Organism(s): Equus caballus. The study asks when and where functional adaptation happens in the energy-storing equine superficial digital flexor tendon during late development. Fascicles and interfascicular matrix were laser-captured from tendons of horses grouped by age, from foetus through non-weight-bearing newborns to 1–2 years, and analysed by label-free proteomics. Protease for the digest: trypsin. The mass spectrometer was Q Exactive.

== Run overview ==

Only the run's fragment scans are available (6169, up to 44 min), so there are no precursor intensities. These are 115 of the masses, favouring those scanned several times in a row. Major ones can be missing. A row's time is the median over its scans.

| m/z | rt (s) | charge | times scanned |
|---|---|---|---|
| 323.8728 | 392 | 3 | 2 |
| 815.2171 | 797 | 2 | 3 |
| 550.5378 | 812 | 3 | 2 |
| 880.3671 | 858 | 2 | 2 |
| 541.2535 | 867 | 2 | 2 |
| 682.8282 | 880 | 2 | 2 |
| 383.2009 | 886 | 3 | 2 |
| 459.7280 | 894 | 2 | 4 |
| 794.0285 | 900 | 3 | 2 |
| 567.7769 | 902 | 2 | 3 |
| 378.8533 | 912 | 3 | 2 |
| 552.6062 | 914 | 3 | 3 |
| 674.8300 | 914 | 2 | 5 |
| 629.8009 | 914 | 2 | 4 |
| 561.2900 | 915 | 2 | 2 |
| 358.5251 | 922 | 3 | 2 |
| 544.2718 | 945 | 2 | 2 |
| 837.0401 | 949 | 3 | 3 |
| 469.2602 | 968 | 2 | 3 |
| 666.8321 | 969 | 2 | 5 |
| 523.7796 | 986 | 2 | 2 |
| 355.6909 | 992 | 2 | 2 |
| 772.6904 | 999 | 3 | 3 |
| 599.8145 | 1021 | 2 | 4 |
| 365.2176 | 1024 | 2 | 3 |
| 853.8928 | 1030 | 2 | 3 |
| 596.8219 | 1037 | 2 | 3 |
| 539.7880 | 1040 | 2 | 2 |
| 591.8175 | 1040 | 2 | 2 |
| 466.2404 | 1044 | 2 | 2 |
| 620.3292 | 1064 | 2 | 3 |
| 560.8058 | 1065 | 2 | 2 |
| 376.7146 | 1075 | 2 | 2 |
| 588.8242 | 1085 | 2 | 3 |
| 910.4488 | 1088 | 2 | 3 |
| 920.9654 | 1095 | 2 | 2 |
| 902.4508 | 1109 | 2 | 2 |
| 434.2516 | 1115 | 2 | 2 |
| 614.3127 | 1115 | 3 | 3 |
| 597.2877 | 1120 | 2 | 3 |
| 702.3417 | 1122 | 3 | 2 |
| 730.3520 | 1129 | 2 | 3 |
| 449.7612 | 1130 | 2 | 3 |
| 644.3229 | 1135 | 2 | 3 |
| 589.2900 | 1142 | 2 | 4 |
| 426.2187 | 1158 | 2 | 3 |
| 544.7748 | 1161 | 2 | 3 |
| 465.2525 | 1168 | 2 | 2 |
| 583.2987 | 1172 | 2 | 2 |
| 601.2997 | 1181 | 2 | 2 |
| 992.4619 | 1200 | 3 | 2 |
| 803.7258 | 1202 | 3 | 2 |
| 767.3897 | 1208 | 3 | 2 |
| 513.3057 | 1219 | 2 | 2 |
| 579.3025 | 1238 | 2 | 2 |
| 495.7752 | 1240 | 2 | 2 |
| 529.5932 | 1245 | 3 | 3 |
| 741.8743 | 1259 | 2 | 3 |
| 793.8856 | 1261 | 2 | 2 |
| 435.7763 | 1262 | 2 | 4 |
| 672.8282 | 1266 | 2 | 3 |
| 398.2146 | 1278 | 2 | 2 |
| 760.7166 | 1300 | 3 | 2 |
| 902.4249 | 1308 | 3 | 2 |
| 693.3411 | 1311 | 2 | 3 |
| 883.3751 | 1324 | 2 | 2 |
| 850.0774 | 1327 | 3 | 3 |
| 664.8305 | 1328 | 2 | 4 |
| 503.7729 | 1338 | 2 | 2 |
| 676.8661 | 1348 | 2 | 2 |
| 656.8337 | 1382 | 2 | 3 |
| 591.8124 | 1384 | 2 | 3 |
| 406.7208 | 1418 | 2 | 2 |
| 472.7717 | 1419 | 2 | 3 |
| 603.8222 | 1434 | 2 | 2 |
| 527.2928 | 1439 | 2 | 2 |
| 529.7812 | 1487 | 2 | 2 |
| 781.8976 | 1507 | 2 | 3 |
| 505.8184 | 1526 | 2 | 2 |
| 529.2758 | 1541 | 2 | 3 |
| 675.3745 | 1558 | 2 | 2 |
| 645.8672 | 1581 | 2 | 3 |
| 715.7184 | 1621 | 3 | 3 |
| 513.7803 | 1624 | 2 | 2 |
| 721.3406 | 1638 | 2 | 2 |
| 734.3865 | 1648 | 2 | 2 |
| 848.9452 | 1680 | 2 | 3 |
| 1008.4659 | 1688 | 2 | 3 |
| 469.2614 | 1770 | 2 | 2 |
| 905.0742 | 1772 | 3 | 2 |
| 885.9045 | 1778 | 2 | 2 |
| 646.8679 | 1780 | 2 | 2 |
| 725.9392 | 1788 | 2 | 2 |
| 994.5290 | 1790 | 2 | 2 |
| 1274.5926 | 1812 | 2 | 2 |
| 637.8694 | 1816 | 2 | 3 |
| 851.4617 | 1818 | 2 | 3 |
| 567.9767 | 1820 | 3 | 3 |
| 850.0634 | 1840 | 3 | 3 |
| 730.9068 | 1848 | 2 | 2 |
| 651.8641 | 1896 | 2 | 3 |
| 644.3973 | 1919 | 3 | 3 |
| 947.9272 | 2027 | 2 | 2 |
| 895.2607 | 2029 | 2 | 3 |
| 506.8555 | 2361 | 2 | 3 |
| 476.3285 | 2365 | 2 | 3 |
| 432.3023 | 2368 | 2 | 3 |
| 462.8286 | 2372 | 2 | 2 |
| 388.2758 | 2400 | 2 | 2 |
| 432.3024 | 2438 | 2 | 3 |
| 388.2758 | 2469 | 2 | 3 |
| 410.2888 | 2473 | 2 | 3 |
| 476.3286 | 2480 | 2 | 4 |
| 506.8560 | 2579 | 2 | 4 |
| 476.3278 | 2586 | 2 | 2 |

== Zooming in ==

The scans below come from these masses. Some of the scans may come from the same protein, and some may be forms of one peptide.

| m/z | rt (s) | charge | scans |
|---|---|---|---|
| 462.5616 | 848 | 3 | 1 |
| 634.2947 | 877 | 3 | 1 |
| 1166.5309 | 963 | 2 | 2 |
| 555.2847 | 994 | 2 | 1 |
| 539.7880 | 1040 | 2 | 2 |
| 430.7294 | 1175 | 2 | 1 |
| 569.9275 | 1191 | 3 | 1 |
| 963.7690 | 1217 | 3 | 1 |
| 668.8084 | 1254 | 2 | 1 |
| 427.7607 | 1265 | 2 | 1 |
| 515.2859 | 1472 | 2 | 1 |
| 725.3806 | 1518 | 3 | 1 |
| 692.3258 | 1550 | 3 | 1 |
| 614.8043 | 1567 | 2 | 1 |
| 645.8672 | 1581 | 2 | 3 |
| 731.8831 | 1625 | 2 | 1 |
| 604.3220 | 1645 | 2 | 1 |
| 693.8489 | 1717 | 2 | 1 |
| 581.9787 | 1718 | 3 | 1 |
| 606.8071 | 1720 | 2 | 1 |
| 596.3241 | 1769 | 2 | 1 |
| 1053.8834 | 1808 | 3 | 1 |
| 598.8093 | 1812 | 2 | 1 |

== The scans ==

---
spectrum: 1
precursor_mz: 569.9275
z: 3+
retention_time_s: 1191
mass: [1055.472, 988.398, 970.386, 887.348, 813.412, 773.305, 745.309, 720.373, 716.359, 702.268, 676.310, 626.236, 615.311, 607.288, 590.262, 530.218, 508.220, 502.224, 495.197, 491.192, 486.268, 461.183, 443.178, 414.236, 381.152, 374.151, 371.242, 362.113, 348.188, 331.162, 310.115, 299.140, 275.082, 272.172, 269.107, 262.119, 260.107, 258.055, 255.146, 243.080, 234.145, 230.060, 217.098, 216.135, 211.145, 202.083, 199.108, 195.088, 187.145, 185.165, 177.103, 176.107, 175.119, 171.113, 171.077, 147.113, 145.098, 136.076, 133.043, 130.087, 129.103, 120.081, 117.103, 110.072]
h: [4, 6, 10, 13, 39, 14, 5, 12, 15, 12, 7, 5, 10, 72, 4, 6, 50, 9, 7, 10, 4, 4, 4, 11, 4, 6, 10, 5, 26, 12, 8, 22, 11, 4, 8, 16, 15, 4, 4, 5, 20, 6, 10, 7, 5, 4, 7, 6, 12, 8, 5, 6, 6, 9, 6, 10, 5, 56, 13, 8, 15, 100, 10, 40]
Candidate peptides:
1. FNMHGDANTIVC[Carbamidomethyl]NSK - 0.99
Explained peaks: 120.08 imm. F | 607.29 y5 | 508.22 y4 | 110.07 imm. H | 348.19 y3 | 234.15 y2 | 262.12 b2 | 260.11 int VC[Carbamidomethyl] | 129.10 y1-H2O | 773.31 b7 | 887.35 b8 | 133.04 imm. C(cam) | 331.16 y3-NH3 | 702.27 b6 | 720.37 y6 | 275.08 int C[Carbamidomethyl]N | 147.11 y1 | 491.19 y4-NH3 | 970.39 b9-H2O | 502.22 a4 | 130.09 y1-NH3 | 269.11 int MH | 310.12 int HGD | 216.14 y2-H2O | 530.22 b4 | 195.09 int HG | 988.40 b9 | 374.15 int VC[Carbamidomethyl]N | 362.11 int C[Carbamidomethyl]NS | 745.31 a7 | 202.08 int NS | 461.18 int VC[Carbamidomethyl]NS | 590.26 y5-NH3 | 381.15 int HGDA

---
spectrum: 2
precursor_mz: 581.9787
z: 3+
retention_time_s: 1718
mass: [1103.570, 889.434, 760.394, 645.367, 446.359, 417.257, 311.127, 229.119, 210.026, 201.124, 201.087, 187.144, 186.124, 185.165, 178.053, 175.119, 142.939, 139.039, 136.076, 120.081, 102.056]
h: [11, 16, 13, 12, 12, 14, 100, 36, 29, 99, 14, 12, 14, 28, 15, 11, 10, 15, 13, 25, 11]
Candidate peptides:
1. DIVIAETLEDLDKNR - 0.99
Explained peaks: 201.12 a2 | 229.12 b2 | 889.43 y7 | 201.09 int AE | 417.26 y3 | 760.39 y6 | 645.37 y5 | 1103.57 y9 | 175.12 y1 | 102.06 imm. E

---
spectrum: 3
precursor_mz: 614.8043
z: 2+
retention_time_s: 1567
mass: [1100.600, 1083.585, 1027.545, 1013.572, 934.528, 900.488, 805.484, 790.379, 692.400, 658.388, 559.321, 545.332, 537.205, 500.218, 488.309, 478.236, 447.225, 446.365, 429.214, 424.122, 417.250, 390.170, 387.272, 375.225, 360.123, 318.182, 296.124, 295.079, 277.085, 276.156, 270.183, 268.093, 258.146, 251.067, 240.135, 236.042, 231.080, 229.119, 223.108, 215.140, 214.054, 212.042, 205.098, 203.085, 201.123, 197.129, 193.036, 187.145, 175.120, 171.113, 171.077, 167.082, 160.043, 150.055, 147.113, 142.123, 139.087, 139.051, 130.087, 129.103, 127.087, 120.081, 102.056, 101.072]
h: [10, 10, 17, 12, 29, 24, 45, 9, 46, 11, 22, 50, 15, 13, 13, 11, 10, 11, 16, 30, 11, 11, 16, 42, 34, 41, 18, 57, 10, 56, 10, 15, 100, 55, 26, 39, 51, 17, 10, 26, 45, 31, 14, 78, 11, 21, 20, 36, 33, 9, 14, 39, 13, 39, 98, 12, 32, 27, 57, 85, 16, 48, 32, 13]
Candidate peptides:
1. M[Oxidation]M[Oxidation]ELFGLVEK - 0.99
Explained peaks: 258.15 y2-H2O | 147.11 y1 | 129.10 y1-H2O | 295.08 b2 | 130.09 y1-NH3 | 276.16 y2 | 231.08 b2-CH4SO | 545.33 y5 | 120.08 imm. F | 692.40 y6 | 805.48 y7 | 375.23 y3 | 318.18 int LFG | 360.12 b3-CH4SO | 102.06 imm. E | 424.12 b3 | 934.53 y8 | 537.21 b4 | 488.31 y4 | 390.17 int M[Oxidation]EL | 417.25 int FGLV | 270.18 int GLV | 447.23 int ELFG | 790.38 b7-CH4SO

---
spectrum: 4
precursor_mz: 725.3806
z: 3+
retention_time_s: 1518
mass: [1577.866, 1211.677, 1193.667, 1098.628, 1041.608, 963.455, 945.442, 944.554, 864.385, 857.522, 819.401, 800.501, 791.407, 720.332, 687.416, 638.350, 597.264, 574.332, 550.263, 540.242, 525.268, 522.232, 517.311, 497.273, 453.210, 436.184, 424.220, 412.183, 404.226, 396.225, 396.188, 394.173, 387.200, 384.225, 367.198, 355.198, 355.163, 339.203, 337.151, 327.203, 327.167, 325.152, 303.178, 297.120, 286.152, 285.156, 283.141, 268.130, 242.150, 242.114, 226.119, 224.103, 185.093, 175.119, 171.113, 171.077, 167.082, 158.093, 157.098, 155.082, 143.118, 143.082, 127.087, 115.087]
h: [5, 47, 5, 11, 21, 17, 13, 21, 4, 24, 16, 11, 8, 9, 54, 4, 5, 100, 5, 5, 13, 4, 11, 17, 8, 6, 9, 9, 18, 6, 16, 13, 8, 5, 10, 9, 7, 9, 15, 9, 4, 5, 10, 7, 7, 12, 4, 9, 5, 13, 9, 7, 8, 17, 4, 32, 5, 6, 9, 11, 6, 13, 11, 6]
Candidate peptides:
1. GSP[Oxidation]GPQGPP[Oxidation]GVP[Oxidation]GPSGLIGITGAR - 0.60
2. GSPGP[Oxidation]QGPP[Oxidation]GVP[Oxidation]GPSGLIGITGAR - 0.05
Too few site-determining ions to place the modification firmly.
Explained peaks for the leading candidate: 574.33 y6 | 687.42 y7 | 1211.68 y13 | 171.08 int P[Oxidation]G | 857.52 y9 | 944.55 y10 | 1041.61 y11 | 404.23 y4 | 963.46 b11 | 175.12 y1 | 396.19 int P[Oxidation]GPQ | 525.27 int P[Oxidation]GPSGL | 945.44 b11-H2O | 242.11 int GPS | 143.08 int P[Oxidation]G-CO | 394.17 b5-H2O | 155.08 int GP | 127.09 int GP-CO | 1098.63 y12 | 517.31 y5 | 800.50 y8 | 303.18 y3 | 367.20 int PP[Oxidation]GV | 355.20 int PSGL | 157.10 int GV | 226.12 int PQ | 412.18 b5 | 268.13 int P[Oxidation]GP | 185.09 int PS | 453.21 int P[Oxidation]GPQG | 387.20 y4-NH3 | 297.12 b4-H2O | 355.16 int SP[Oxidation]GP | 286.15 y3-NH3 | 224.10 int GPS-H2O | 158.09 y1-NH3 | 143.12 int GL-CO | 550.26 int P[Oxidation]GPQGP | 325.15 int GPP[Oxidation]G | 540.24 b6 | 167.08 int PS-H2O | 597.26 b7 | 1577.87 y17 | 1193.67 y13-H2O | 327.17 int GVP[Oxidation]G | 522.23 b6-H2O | 171.11 int GL | 864.39 b10 | 283.14 int GPQ

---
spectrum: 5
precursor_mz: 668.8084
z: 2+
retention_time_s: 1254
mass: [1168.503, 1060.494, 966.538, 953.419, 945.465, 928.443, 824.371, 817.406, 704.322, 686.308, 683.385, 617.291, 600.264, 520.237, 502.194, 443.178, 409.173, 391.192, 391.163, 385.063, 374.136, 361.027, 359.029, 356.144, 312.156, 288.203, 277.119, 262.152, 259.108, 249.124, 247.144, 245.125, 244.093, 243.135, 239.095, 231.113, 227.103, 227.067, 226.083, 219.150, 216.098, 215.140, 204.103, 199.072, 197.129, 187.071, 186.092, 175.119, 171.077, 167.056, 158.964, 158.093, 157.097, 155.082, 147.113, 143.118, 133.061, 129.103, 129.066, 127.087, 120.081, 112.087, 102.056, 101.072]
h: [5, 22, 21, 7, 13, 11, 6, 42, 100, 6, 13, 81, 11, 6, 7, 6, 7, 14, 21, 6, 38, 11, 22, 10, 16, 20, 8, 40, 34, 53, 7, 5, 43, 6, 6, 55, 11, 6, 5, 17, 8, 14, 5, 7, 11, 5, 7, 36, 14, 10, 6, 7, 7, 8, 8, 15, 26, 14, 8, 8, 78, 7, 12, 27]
Candidate peptides:
1. EFDQLSPEESR - 0.99
Explained peaks: 704.32 y6 | 617.29 y5 | 120.08 imm. F | 249.12 a2 | 244.09 int DQ | 817.41 y7 | 262.15 y2 | 374.14 b3-H2O | 175.12 y1 | 259.11 b2-H2O | 101.07 imm. Q | 1060.49 y9 | 391.16 int FDQ | 391.19 y3 | 945.47 y8 | 102.06 a1 | 600.26 y5-NH3 | 227.10 int PE | 928.44 y8-NH3 | 356.14 int PEE | 216.10 int DQ-CO | 277.12 b2 | 158.09 y1-NH3 | 112.09 imm. R-NH3 | 502.19 b4-H2O | 520.24 y4 | 686.31 y6-H2O | 443.18 int SPEE | 245.13 y2-NH3

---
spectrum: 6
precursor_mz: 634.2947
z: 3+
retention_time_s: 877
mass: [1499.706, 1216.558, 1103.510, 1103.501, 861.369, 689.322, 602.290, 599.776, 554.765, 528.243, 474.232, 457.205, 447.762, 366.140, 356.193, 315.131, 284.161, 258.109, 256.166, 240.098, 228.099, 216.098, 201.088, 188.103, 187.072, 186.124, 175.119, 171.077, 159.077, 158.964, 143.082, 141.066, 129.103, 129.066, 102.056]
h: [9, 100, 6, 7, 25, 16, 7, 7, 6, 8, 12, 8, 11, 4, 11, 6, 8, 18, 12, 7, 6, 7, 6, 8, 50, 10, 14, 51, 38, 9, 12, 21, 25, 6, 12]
Candidate peptides:
1. GEAGSP[Oxidation]GIP[Oxidation]GGKGDSGAP[Oxidation]GER - 0.70
Explained peaks: 1216.56 y13 | 171.08 int P[Oxidation]G | 187.07 b2 | 159.08 a2 | 861.37 y9 | 258.11 b3 | 689.32 y7 | 175.12 y1 | 143.08 int P[Oxidation]G-CO | 102.06 imm. E | 474.23 y4 | 356.19 int P[Oxidation]GGK | 186.12 int GK | 1499.71 y16 | 457.21 y4-NH3 | 284.16 int P[Oxidation]GI | 528.24 y5-NH3 | 240.10 b3-H2O | 602.29 y6 | 216.10 int AGS | 599.78 y13-H2O 2+ | 1103.51 y12 | 129.07 int AG | 315.13 b4 | 201.09 int EA | 228.10 int P[Oxidation]GG

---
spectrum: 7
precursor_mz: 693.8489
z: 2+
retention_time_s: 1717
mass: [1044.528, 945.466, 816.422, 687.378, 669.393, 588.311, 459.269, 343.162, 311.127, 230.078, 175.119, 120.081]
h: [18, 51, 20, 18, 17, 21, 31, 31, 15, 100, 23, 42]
Candidate peptides:
1. DNLVEEVEGVAGR - 0.99
Explained peaks: 230.08 b2 | 945.47 y9 | 343.16 b3 | 459.27 y5 | 175.12 y1 | 588.31 y6 | 816.42 y8 | 1044.53 y10 | 687.38 y7

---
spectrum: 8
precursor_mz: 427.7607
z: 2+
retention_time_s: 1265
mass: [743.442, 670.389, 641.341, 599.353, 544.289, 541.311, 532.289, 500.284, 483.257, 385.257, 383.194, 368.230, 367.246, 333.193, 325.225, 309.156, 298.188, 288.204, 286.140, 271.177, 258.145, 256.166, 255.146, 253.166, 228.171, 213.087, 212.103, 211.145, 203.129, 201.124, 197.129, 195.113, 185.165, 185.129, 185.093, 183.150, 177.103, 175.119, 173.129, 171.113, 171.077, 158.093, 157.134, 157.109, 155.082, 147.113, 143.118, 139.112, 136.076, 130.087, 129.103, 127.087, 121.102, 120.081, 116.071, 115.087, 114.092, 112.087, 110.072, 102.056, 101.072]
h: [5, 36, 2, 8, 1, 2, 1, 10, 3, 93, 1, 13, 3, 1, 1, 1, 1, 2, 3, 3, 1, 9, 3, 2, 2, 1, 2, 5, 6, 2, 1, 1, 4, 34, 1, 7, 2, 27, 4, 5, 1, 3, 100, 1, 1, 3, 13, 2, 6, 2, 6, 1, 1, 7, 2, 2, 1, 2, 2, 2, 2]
Candidate peptides:
1. AIAVDPIR - 0.99
Explained peaks: 157.13 a2 | 385.26 y3 | 670.39 y6 | 185.13 b2 | 175.12 y1 | 143.12 int AV-CO | 368.23 y3-NH3 | 500.28 y4 | 256.17 b3 | 599.35 y5 | 183.15 int PI-CO | 211.15 int PI | 171.11 int AV | 367.25 y3-H2O | 271.18 y2-NH3 | 483.26 y4-NH3 | 286.14 int AVD | 158.09 y1-NH3 | 112.09 imm. R-NH3 | 288.20 y2 | 228.17 a3 | 157.11 y1-H2O | 213.09 int DP | 185.09 int DP-CO | 383.19 int AVDP

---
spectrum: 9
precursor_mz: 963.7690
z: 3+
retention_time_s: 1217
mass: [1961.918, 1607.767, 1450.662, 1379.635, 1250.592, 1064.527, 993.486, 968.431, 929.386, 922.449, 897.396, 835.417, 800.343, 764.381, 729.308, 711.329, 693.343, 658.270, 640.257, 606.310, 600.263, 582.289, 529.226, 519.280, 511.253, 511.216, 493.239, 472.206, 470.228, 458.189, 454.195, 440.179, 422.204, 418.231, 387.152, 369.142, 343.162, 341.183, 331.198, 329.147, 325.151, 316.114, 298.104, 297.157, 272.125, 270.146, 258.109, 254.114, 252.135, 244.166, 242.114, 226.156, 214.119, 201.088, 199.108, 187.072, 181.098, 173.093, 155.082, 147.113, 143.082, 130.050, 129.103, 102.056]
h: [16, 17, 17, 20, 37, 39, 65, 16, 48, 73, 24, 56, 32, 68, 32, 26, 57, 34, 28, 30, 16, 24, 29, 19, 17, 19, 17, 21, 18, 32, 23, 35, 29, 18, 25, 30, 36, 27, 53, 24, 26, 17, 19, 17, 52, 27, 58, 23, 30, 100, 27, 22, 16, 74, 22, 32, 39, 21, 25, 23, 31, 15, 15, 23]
Candidate peptides:
1. EAAAEGEAAEPGSPTAAEGEAASAASSTSSPK - 0.99
Explained peaks: 244.17 y2 | 201.09 b2 | 922.45 y10 | 764.38 y8 | 993.49 y11 | 258.11 int AEG | 693.34 y7 | 835.42 y9 | 331.20 y3 | 272.13 b3 | 929.39 b10 | 181.10 int PT-H2O | 1064.53 y12 | 1250.59 y14 | 343.16 b4 | 658.27 b7 | 187.07 int EG | 729.31 b8 | 800.34 b9 | 143.08 int AA | 252.14 int PTA-H2O | 606.31 y6 | 529.23 b6 | 640.26 b7-H2O | 242.11 int PGS | 341.18 int PTAA | 270.15 int PTA | 325.15 b4-H2O | 155.08 int PG | 387.15 int AEGE | 329.15 int AAEG | 102.06 a1 | 254.11 b3-H2O | 147.11 y1 | 454.20 b5-H2O | 226.16 y2-H2O | 199.11 int PT | 173.09 a2 | 472.21 b5 | 1379.64 y15 | 511.22 b6-H2O | 298.10 int EGE-H2O | 519.28 y5 | 470.23 int PTAAE | 418.23 y4 | 1450.66 y16 | 316.11 int EGE | 511.25 int PGSPTA | 214.12 int AAA | 129.10 y1-H2O

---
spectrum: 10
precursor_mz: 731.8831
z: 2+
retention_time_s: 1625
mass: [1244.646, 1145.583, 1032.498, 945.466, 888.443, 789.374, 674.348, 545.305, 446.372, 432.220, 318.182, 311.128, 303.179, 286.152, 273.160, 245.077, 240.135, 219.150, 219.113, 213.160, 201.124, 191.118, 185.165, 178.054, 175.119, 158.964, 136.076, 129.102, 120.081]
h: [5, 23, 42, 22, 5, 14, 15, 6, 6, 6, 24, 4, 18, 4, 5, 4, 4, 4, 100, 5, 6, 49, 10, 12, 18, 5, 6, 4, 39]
Candidate peptides:
1. AFVLSGVDELEQR - 0.99
Explained peaks: 219.11 b2 | 191.12 a2 | 1032.50 y9 | 120.08 imm. F | 318.18 b3 | 1145.58 y10 | 945.47 y8 | 175.12 y1 | 303.18 y2 | 674.35 y5 | 789.37 y6 | 185.17 int VL-CO | 201.12 int LS | 432.22 y3 | 545.31 y4 | 1244.65 y11 | 213.16 int VL | 888.44 y7 | 286.15 y2-NH3 | 245.08 int DE

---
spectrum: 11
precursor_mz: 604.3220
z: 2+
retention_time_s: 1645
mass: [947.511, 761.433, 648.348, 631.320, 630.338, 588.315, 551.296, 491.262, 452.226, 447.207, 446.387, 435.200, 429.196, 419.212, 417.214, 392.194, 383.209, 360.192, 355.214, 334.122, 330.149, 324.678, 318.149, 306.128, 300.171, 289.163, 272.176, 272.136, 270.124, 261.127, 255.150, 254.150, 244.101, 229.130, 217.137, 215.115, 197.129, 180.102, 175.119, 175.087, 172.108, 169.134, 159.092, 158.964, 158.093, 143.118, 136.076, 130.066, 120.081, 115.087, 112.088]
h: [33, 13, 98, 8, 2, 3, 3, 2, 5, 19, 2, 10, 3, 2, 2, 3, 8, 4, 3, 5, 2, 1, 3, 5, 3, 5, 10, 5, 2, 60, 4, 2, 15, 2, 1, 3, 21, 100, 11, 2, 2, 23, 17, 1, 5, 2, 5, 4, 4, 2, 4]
Candidate peptides:
1. LM[Oxidation]WIPVYGGR - 0.99
Explained peaks: 648.35 y6 | 261.13 b2 | 947.51 y8 | 197.13 b2-CH4SO | 447.21 b3 | 159.09 imm. W | 761.43 y7 | 175.12 y1 | 272.18 int WI-CO | 435.20 y4-NH3 | 631.32 y6-NH3 | 383.21 b3-CH4SO | 452.23 y4 | 334.12 int M[Oxidation]W | 136.08 imm. Y | 272.14 y3-NH3 | 306.13 int M[Oxidation]W-CO | 289.16 y3 | 158.09 y1-NH3 | 360.19 int PVY | 112.09 imm. R-NH3 | 215.12 y2-NH3 | 551.30 y5 | 429.20 b3-H2O | 300.17 int WI | 419.21 a3 | 417.21 int PVYG | 324.68 y6 2+

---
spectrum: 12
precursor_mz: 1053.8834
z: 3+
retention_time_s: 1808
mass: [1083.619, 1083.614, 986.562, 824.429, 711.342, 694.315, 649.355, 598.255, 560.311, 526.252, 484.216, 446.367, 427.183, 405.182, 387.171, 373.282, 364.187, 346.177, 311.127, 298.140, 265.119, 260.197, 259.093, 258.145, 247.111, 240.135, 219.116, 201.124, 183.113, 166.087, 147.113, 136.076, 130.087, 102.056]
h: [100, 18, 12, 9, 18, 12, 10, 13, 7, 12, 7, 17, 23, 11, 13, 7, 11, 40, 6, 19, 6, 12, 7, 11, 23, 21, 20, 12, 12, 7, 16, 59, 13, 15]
Candidate peptides:
1. VTYLTAQGDPAEEVVGTVM[Oxidation]VPGSQNNLLLK - 0.90
Explained peaks: 136.08 imm. Y | 346.18 b3-H2O | 427.18 int PAEE | 240.14 int VGT-H2O | 298.14 int PAE | 1083.61 y10 | 147.11 y1 | 102.06 imm. E | 598.26 int PGSQNN | 130.09 y1-NH3 | 986.56 y9 | 183.11 b2-H2O | 260.20 y2 | 526.25 int PAEEV | 201.12 b2 | 258.15 int VGT | 364.19 b3 | 405.18 int GTVM[Oxidation] | 649.36 b6 | 484.22 int PGSQN | 560.31 b5-H2O | 373.28 y3

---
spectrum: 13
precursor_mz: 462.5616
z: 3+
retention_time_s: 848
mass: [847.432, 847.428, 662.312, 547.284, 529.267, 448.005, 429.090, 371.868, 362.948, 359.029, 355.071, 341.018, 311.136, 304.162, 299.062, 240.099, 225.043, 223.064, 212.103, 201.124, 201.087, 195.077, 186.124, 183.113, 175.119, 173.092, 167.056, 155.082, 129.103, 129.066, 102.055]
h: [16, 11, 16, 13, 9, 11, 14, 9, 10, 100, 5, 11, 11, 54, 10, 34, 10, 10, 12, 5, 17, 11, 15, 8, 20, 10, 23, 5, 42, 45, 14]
Candidate peptides:
1. [Gln->pyro-Glu]-QQAEVGKDKDER - 0.99
Explained peaks: 304.16 y2 | 240.10 b2 | 175.12 y1 | 662.31 y5 | 102.06 imm. E | 547.28 y4 | 212.10 a2 | 847.43 y7 | 311.14 b3

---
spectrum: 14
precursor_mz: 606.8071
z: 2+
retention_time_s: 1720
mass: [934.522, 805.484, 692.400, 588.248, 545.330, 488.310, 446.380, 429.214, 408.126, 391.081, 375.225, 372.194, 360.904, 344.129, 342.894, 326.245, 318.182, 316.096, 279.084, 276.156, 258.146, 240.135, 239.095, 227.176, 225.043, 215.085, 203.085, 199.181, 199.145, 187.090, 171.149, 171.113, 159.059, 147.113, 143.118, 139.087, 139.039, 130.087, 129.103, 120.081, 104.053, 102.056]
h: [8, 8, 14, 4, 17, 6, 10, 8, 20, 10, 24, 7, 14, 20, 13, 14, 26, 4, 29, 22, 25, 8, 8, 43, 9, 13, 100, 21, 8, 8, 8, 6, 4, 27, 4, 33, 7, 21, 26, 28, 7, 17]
Against scan 3, this peptide measures about 15.99 Da lighter. Shared peaks include scan 3's y1, y2, y3, y4, y5, y6, y7 and y8. Shifted by that mass: that scan's b2 to 279.08, b3 to 408.13.
Candidate peptides:
1. M[Oxidation]MELFGLVEK - 0.60
2. MM[Oxidation]ELFGLVEK - 0.40
Too few site-determining ions to place the modification firmly.
Explained peaks for the leading candidate: 279.08 b2 | 120.08 imm. F | 147.11 y1 | 318.18 int LFG | 129.10 y1-H2O | 258.15 y2-H2O | 375.23 y3 | 276.16 y2 | 130.09 y1-NH3 | 408.13 b3 | 344.13 b3-CH4SO | 102.06 imm. E | 545.33 y5 | 692.40 y6 | 215.09 b2-CH4SO | 805.48 y7 | 934.52 y8 | 104.05 imm. M | 488.31 y4

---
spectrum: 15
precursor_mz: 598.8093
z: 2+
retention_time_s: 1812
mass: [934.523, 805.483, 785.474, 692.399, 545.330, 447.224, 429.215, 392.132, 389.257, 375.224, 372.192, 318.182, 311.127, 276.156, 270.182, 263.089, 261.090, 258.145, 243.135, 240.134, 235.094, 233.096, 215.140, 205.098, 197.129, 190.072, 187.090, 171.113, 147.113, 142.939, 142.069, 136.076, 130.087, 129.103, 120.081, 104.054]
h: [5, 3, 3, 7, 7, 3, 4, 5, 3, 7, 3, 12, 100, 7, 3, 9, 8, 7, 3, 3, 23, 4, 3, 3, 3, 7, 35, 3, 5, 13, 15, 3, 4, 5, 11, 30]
Against scan 3, this peptide measures about 31.99 Da lighter. Shared peaks include scan 3's y1, y2, y3, y5, y6, y7 and y8. Moved by the same mass: that scan's b2 to 263.09, b3 to 392.13.
Candidate peptides:
1. MMELFGLVEK - 0.99
Explained peaks: 104.05 imm. M | 235.09 a2 | 318.18 int LFG | 120.08 imm. F | 263.09 b2 | 692.40 y6 | 258.15 y2-H2O | 545.33 y5 | 375.22 y3 | 276.16 y2 | 129.10 y1-H2O | 147.11 y1 | 392.13 b3 | 934.52 y8 | 130.09 y1-NH3 | 447.22 int ELFG | 805.48 y7 | 270.18 int GLV

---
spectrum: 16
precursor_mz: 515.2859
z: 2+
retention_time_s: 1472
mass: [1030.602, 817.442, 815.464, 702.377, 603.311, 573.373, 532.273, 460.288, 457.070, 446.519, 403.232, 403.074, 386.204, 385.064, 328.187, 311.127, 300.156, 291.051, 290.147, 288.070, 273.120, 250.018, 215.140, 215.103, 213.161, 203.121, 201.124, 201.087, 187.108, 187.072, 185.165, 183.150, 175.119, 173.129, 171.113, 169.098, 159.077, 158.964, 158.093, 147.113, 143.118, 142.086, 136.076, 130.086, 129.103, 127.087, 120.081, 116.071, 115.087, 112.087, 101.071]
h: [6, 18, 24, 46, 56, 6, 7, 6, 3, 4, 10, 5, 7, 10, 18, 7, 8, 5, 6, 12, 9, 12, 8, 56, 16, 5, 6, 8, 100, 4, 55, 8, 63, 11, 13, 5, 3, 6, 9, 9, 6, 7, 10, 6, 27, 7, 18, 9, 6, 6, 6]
Candidate peptides:
1. DVIVAELDR - 0.99
Explained peaks: 187.11 a2 | 175.12 y1 | 603.31 y5 | 215.10 b2 | 185.17 int VI-CO | 702.38 y6 | 815.46 y7 | 328.19 b3 | 213.16 int VI | 171.11 int VA | 403.23 y3 | 158.09 y1-NH3 | 273.12 y2-NH3 | 201.09 int AE | 300.16 int VAE | 532.27 y4 | 386.20 y3-NH3 | 112.09 imm. R-NH3 | 290.15 y2 | 143.12 int VA-CO

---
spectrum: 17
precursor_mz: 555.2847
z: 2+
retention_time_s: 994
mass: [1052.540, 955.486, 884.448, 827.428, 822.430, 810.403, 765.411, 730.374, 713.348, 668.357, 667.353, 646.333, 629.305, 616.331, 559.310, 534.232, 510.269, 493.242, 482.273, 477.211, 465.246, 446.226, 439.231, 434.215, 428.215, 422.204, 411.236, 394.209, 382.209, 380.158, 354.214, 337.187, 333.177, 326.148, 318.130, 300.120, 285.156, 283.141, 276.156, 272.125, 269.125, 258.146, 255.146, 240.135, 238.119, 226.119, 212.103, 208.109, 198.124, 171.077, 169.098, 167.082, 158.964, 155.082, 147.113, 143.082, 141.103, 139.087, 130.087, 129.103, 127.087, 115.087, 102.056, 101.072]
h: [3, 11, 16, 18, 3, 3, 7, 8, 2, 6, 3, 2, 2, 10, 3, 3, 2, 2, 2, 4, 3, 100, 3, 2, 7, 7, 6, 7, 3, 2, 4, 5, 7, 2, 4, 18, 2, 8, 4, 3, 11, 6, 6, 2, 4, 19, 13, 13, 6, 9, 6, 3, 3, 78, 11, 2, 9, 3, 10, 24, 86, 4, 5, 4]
Candidate peptides:
1. GPAGPNGLP[Oxidation]GEK - 0.90
Explained peaks: 446.23 y4 | 127.09 a2 | 155.08 b2 | 129.10 y1-H2O | 226.12 b3 | 827.43 y8 | 300.12 int P[Oxidation]GE | 884.45 y9 | 208.11 b3-H2O | 212.10 int PN | 147.11 y1 | 955.49 y10 | 269.13 int GPN | 616.33 y6 | 130.09 y1-NH3 | 171.08 int P[Oxidation]G | 141.10 int PA-CO | 283.14 b4 | 730.37 y7 | 428.22 y4-H2O | 333.18 y3 | 198.12 a3 | 255.15 a4 | 258.15 y2-H2O | 169.10 int PA | 102.06 imm. E | 276.16 y2 | 477.21 b6-NH3 | 382.21 int PNGL | 559.31 y5 | 534.23 b7-NH3 | 1052.54 y11 | 810.40 y8-NH3 | 143.08 int P[Oxidation]G-CO | 713.35 y7-NH3 | 434.22 y9-NH3 2+ | 326.15 int GPNG | 285.16 int NGL | 646.33 b8-H2O

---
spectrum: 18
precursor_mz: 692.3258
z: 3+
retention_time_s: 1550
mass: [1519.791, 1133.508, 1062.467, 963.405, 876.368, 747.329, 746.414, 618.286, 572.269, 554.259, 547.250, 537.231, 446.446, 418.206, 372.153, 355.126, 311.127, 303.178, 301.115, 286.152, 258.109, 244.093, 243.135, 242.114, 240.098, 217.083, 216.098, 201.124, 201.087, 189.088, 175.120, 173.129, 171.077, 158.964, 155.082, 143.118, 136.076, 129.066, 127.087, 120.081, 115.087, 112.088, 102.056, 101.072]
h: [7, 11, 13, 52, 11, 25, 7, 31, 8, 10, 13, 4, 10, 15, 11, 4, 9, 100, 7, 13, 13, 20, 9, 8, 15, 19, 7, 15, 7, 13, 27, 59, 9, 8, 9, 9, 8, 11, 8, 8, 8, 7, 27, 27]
Candidate peptides:
1. SLNEGAIEQAVSEEAEDQR - 0.99
Explained peaks: 303.18 y2 | 173.13 a2 | 963.41 y8 | 618.29 y5 | 175.12 y1 | 102.06 imm. E | 101.07 imm. Q | 747.33 y6 | 244.09 int NE | 217.08 int SE | 201.12 b2 | 240.10 int EQ-H2O | 418.21 y3 | 189.09 int SE-CO | 286.15 y2-NH3 | 547.25 y4 | 1062.47 y9 | 258.11 int EQ | 1133.51 y10 | 372.15 int NEGA | 129.07 int GA | 876.37 y7 | 554.26 b6-H2O | 243.14 int IE | 572.27 b6 | 216.10 int NE-CO | 112.09 imm. R-NH3 | 301.12 int NEG | 201.09 int EA

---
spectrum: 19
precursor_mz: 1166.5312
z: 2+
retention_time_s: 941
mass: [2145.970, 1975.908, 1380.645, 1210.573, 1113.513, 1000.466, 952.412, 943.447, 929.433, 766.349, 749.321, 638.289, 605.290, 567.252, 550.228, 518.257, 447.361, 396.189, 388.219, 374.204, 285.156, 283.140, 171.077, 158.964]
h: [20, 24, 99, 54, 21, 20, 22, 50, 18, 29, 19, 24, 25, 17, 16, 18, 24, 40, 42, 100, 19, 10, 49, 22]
Candidate peptides:
1. GEP[Oxidation]GPQGNAGAP[Oxidation]GPP[Oxidation]GPP[Oxidation]GASGSP[Oxidation]GGK - 0.35
Explained peaks: 374.20 y4 | 1380.65 y16 | 1210.57 y14 | 943.45 y11 | 171.08 int P[Oxidation]G | 396.19 int P[Oxidation]GPQ | 605.29 y7 | 1975.91 y23 | 952.41 b11 | 1113.51 y13 | 2145.97 y25 | 1000.47 y12 | 518.26 y6 | 567.25 int P[Oxidation]GPQGN | 283.14 int GPQ

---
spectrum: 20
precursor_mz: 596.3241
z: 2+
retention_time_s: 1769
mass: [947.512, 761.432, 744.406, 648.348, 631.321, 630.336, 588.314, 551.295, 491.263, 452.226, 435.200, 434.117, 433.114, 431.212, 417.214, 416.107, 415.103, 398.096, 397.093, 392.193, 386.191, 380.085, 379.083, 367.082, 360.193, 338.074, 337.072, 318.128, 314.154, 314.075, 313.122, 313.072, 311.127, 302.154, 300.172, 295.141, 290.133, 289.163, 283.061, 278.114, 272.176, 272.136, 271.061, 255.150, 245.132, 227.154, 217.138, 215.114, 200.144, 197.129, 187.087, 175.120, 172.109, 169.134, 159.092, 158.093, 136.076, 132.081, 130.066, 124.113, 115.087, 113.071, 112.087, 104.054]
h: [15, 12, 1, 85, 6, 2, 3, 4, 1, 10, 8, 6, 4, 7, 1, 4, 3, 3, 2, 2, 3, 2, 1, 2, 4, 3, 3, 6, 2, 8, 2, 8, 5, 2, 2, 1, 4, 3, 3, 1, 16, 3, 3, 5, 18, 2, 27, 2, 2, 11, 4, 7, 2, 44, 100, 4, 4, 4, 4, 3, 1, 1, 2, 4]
Relative to scan 11, the neutral mass is about 16.00 Da lighter. Recurring here: scan 11's y1, y3, y4, y5, y6, y7 and y8. Moved by the same mass: scan 11's b2 to 245.13, b3 to 431.21.
Candidate peptides:
1. LMWIPVYGGR - 0.99
Explained peaks: 159.09 imm. W | 648.35 y6 | 169.13 int PV-CO | 217.14 a2 | 245.13 b2 | 272.18 int WI-CO | 947.51 y8 | 761.43 y7 | 197.13 int PV | 452.23 y4 | 435.20 y4-NH3 | 431.21 b3 | 175.12 y1 | 631.32 y6-NH3 | 318.13 int MW | 360.19 int PVY | 158.09 y1-NH3 | 551.30 y5 | 136.08 imm. Y | 104.05 imm. M | 290.13 int MW-CO | 272.14 y3-NH3 | 289.16 y3 | 112.09 imm. R-NH3 | 215.11 y2-NH3 | 300.17 int WI | 417.21 int PVYG | 278.11 int YGG | 744.41 y7-NH3

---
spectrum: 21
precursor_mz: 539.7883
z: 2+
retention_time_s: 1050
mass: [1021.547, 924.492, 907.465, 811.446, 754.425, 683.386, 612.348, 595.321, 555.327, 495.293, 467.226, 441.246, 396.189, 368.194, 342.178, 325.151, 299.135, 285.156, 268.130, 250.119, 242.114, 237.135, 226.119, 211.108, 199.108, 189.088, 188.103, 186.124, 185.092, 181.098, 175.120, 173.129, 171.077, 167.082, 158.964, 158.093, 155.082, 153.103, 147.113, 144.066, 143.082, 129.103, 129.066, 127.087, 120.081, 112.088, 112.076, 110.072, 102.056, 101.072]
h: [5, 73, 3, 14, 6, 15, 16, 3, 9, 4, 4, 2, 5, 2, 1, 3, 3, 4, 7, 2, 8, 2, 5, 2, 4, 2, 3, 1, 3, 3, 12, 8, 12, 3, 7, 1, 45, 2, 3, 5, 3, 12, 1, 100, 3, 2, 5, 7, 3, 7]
Candidate peptides:
1. GPP[Oxidation]GAAGPP[Oxidation]GLR - 0.75
Explained peaks: 127.09 a2 | 924.49 y10 | 155.08 b2 | 612.35 y6 | 683.39 y7 | 811.45 y9 | 175.12 y1 | 171.08 int P[Oxidation]G | 555.33 y5 | 242.11 int P[Oxidation]GA | 101.07 int GA-CO | 268.13 b3 | 754.43 y8 | 396.19 b5 | 1021.55 y11 | 226.12 int AGP | 467.23 b6 | 595.32 y6-NH3 | 325.15 b4 | 907.47 y10-NH3 | 143.08 int AA | 441.25 y4-NH3 | 368.19 a5 | 250.12 b3-H2O | 112.09 imm. R-NH3 | 211.11 int PP[Oxidation] | 129.07 int GA | 158.09 y1-NH3

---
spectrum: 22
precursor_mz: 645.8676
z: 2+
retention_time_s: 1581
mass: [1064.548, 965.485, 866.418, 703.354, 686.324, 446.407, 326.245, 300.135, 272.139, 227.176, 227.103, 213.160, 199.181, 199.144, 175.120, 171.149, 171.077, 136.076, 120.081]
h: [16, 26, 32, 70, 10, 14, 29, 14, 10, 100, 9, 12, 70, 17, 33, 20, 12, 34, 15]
Candidate peptides:
1. LIVHQRMHTR - 0.90
Explained peaks: 227.18 b2 | 199.18 a2 | 175.12 y1 | 326.25 b3 | 965.49 y7 | 1064.55 y8 | 213.16 int IV

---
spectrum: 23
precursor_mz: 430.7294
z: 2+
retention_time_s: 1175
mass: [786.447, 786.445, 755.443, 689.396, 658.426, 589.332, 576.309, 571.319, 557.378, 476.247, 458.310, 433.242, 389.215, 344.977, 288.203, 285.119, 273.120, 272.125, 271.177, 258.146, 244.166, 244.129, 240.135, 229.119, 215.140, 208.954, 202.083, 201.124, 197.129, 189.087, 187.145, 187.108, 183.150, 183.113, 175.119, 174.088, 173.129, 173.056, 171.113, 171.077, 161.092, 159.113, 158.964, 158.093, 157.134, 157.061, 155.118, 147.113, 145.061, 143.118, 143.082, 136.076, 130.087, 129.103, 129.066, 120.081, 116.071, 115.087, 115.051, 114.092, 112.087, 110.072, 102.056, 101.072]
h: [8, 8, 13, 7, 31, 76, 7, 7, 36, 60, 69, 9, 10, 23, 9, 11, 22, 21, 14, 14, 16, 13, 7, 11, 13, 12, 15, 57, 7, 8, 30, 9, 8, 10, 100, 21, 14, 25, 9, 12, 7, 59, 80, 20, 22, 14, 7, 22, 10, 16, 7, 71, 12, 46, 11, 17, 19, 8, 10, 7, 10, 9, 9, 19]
Candidate peptides:
1. DGVISVDR - 0.90
Explained peaks: 175.12 y1 | 589.33 y5 | 476.25 y4 | 173.06 b2 | 273.12 y2-NH3 | 272.13 b3 | 158.09 y1-NH3 | 244.13 a3 | 112.09 imm. R-NH3 | 389.22 y3 | 145.06 a2

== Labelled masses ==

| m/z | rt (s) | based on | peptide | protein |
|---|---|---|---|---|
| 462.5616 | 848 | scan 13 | [Gln->pyro-Glu]-QQAEVGKDKDER | EPB41L2 |
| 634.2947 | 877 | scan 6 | GEAGSP[Oxidation]GIP[Oxidation]GGKGDSGAP[Oxidation]GER (uncertain) | COL3A1, if the peptide is right |
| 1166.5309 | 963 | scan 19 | GEP[Oxidation]GPQGNAGAP[Oxidation]GPP[Oxidation]GPP[Oxidation]GASGSP[Oxidation]GGK (only a guess) | COL3A1, if the peptide is right |
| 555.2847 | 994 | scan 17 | GPAGPNGLP[Oxidation]GEK | COL3A1 |
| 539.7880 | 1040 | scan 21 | GPP[Oxidation]GAAGPP[Oxidation]GLR (uncertain) | COL3A1, if the peptide is right |
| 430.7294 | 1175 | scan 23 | DGVISVDR | NID2 |
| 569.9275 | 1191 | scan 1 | FNMHGDANTIVC[Carbamidomethyl]NSK | Galectin (A0A9L0RP68) |
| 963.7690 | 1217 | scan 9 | EAAAEGEAAEPGSPTAAEGEAASAASSTSSPK | MARCKS |
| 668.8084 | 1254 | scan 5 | EFDQLSPEESR | RCN3 |
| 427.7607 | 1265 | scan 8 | AIAVDPIR | NID2 |
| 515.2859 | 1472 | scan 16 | DVIVAELDR | COPE |
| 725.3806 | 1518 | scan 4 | GSP[Oxidation]GPQGPP[Oxidation]GVP[Oxidation]GPSGLIGITGAR (uncertain) | COL3A1, if the peptide is right |
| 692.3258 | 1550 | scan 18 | SLNEGAIEQAVSEEAEDQR | EPB41L2 |
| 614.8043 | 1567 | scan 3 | M[Oxidation]M[Oxidation]ELFGLVEK | COL14A1 |
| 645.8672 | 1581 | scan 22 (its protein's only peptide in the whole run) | LIVHQRMHTR | ZNF268 (rests on one peptide) |
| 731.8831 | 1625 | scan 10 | AFVLSGVDELEQR | VWF |
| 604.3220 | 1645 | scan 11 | LM[Oxidation]WIPVYGGR | COL14A1 |
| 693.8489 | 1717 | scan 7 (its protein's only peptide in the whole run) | DNLVEEVEGVAGR | NES (rests on one peptide) |
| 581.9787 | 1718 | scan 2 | DIVIAETLEDLDKNR | RCN3 |
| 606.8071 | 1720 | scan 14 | M[Oxidation]MELFGLVEK (site uncertain) | COL14A1 |
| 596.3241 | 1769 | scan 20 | LMWIPVYGGR | COL14A1 |
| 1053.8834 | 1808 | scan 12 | VTYLTAQGDPAEEVVGTVM[Oxidation]VPGSQNNLLLK | COL14A1 |
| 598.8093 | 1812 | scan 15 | MMELFGLVEK | COL14A1 |

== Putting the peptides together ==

- Scans 2 and 5: 2 peptides of Reticulocalbin-3 (RCN3, F6Q6A8). These scans cover residues 67-77 and 202-216 of its 328 residues.
- Scans 3, 11, 12, 14, 15 and 20: 3 peptides of Collagen alpha-1(XIV) chain (COL14A1, A0A9L0RD15). These scans cover residues 656-665, 767-796 and 1232-1241 of its 1796 residues.
- Scans 8 and 23: 2 peptides of Nidogen 2 (NID2, F6VYL1). These scans cover residues 1246-1253 and 1349-1356 of its 1388 residues.
- Scans 13 and 18: 2 peptides of Protein 4.1 (EPB41L2, A0A3Q2LMX0). These scans cover residues 794-805 and 929-947 of its 1105 residues.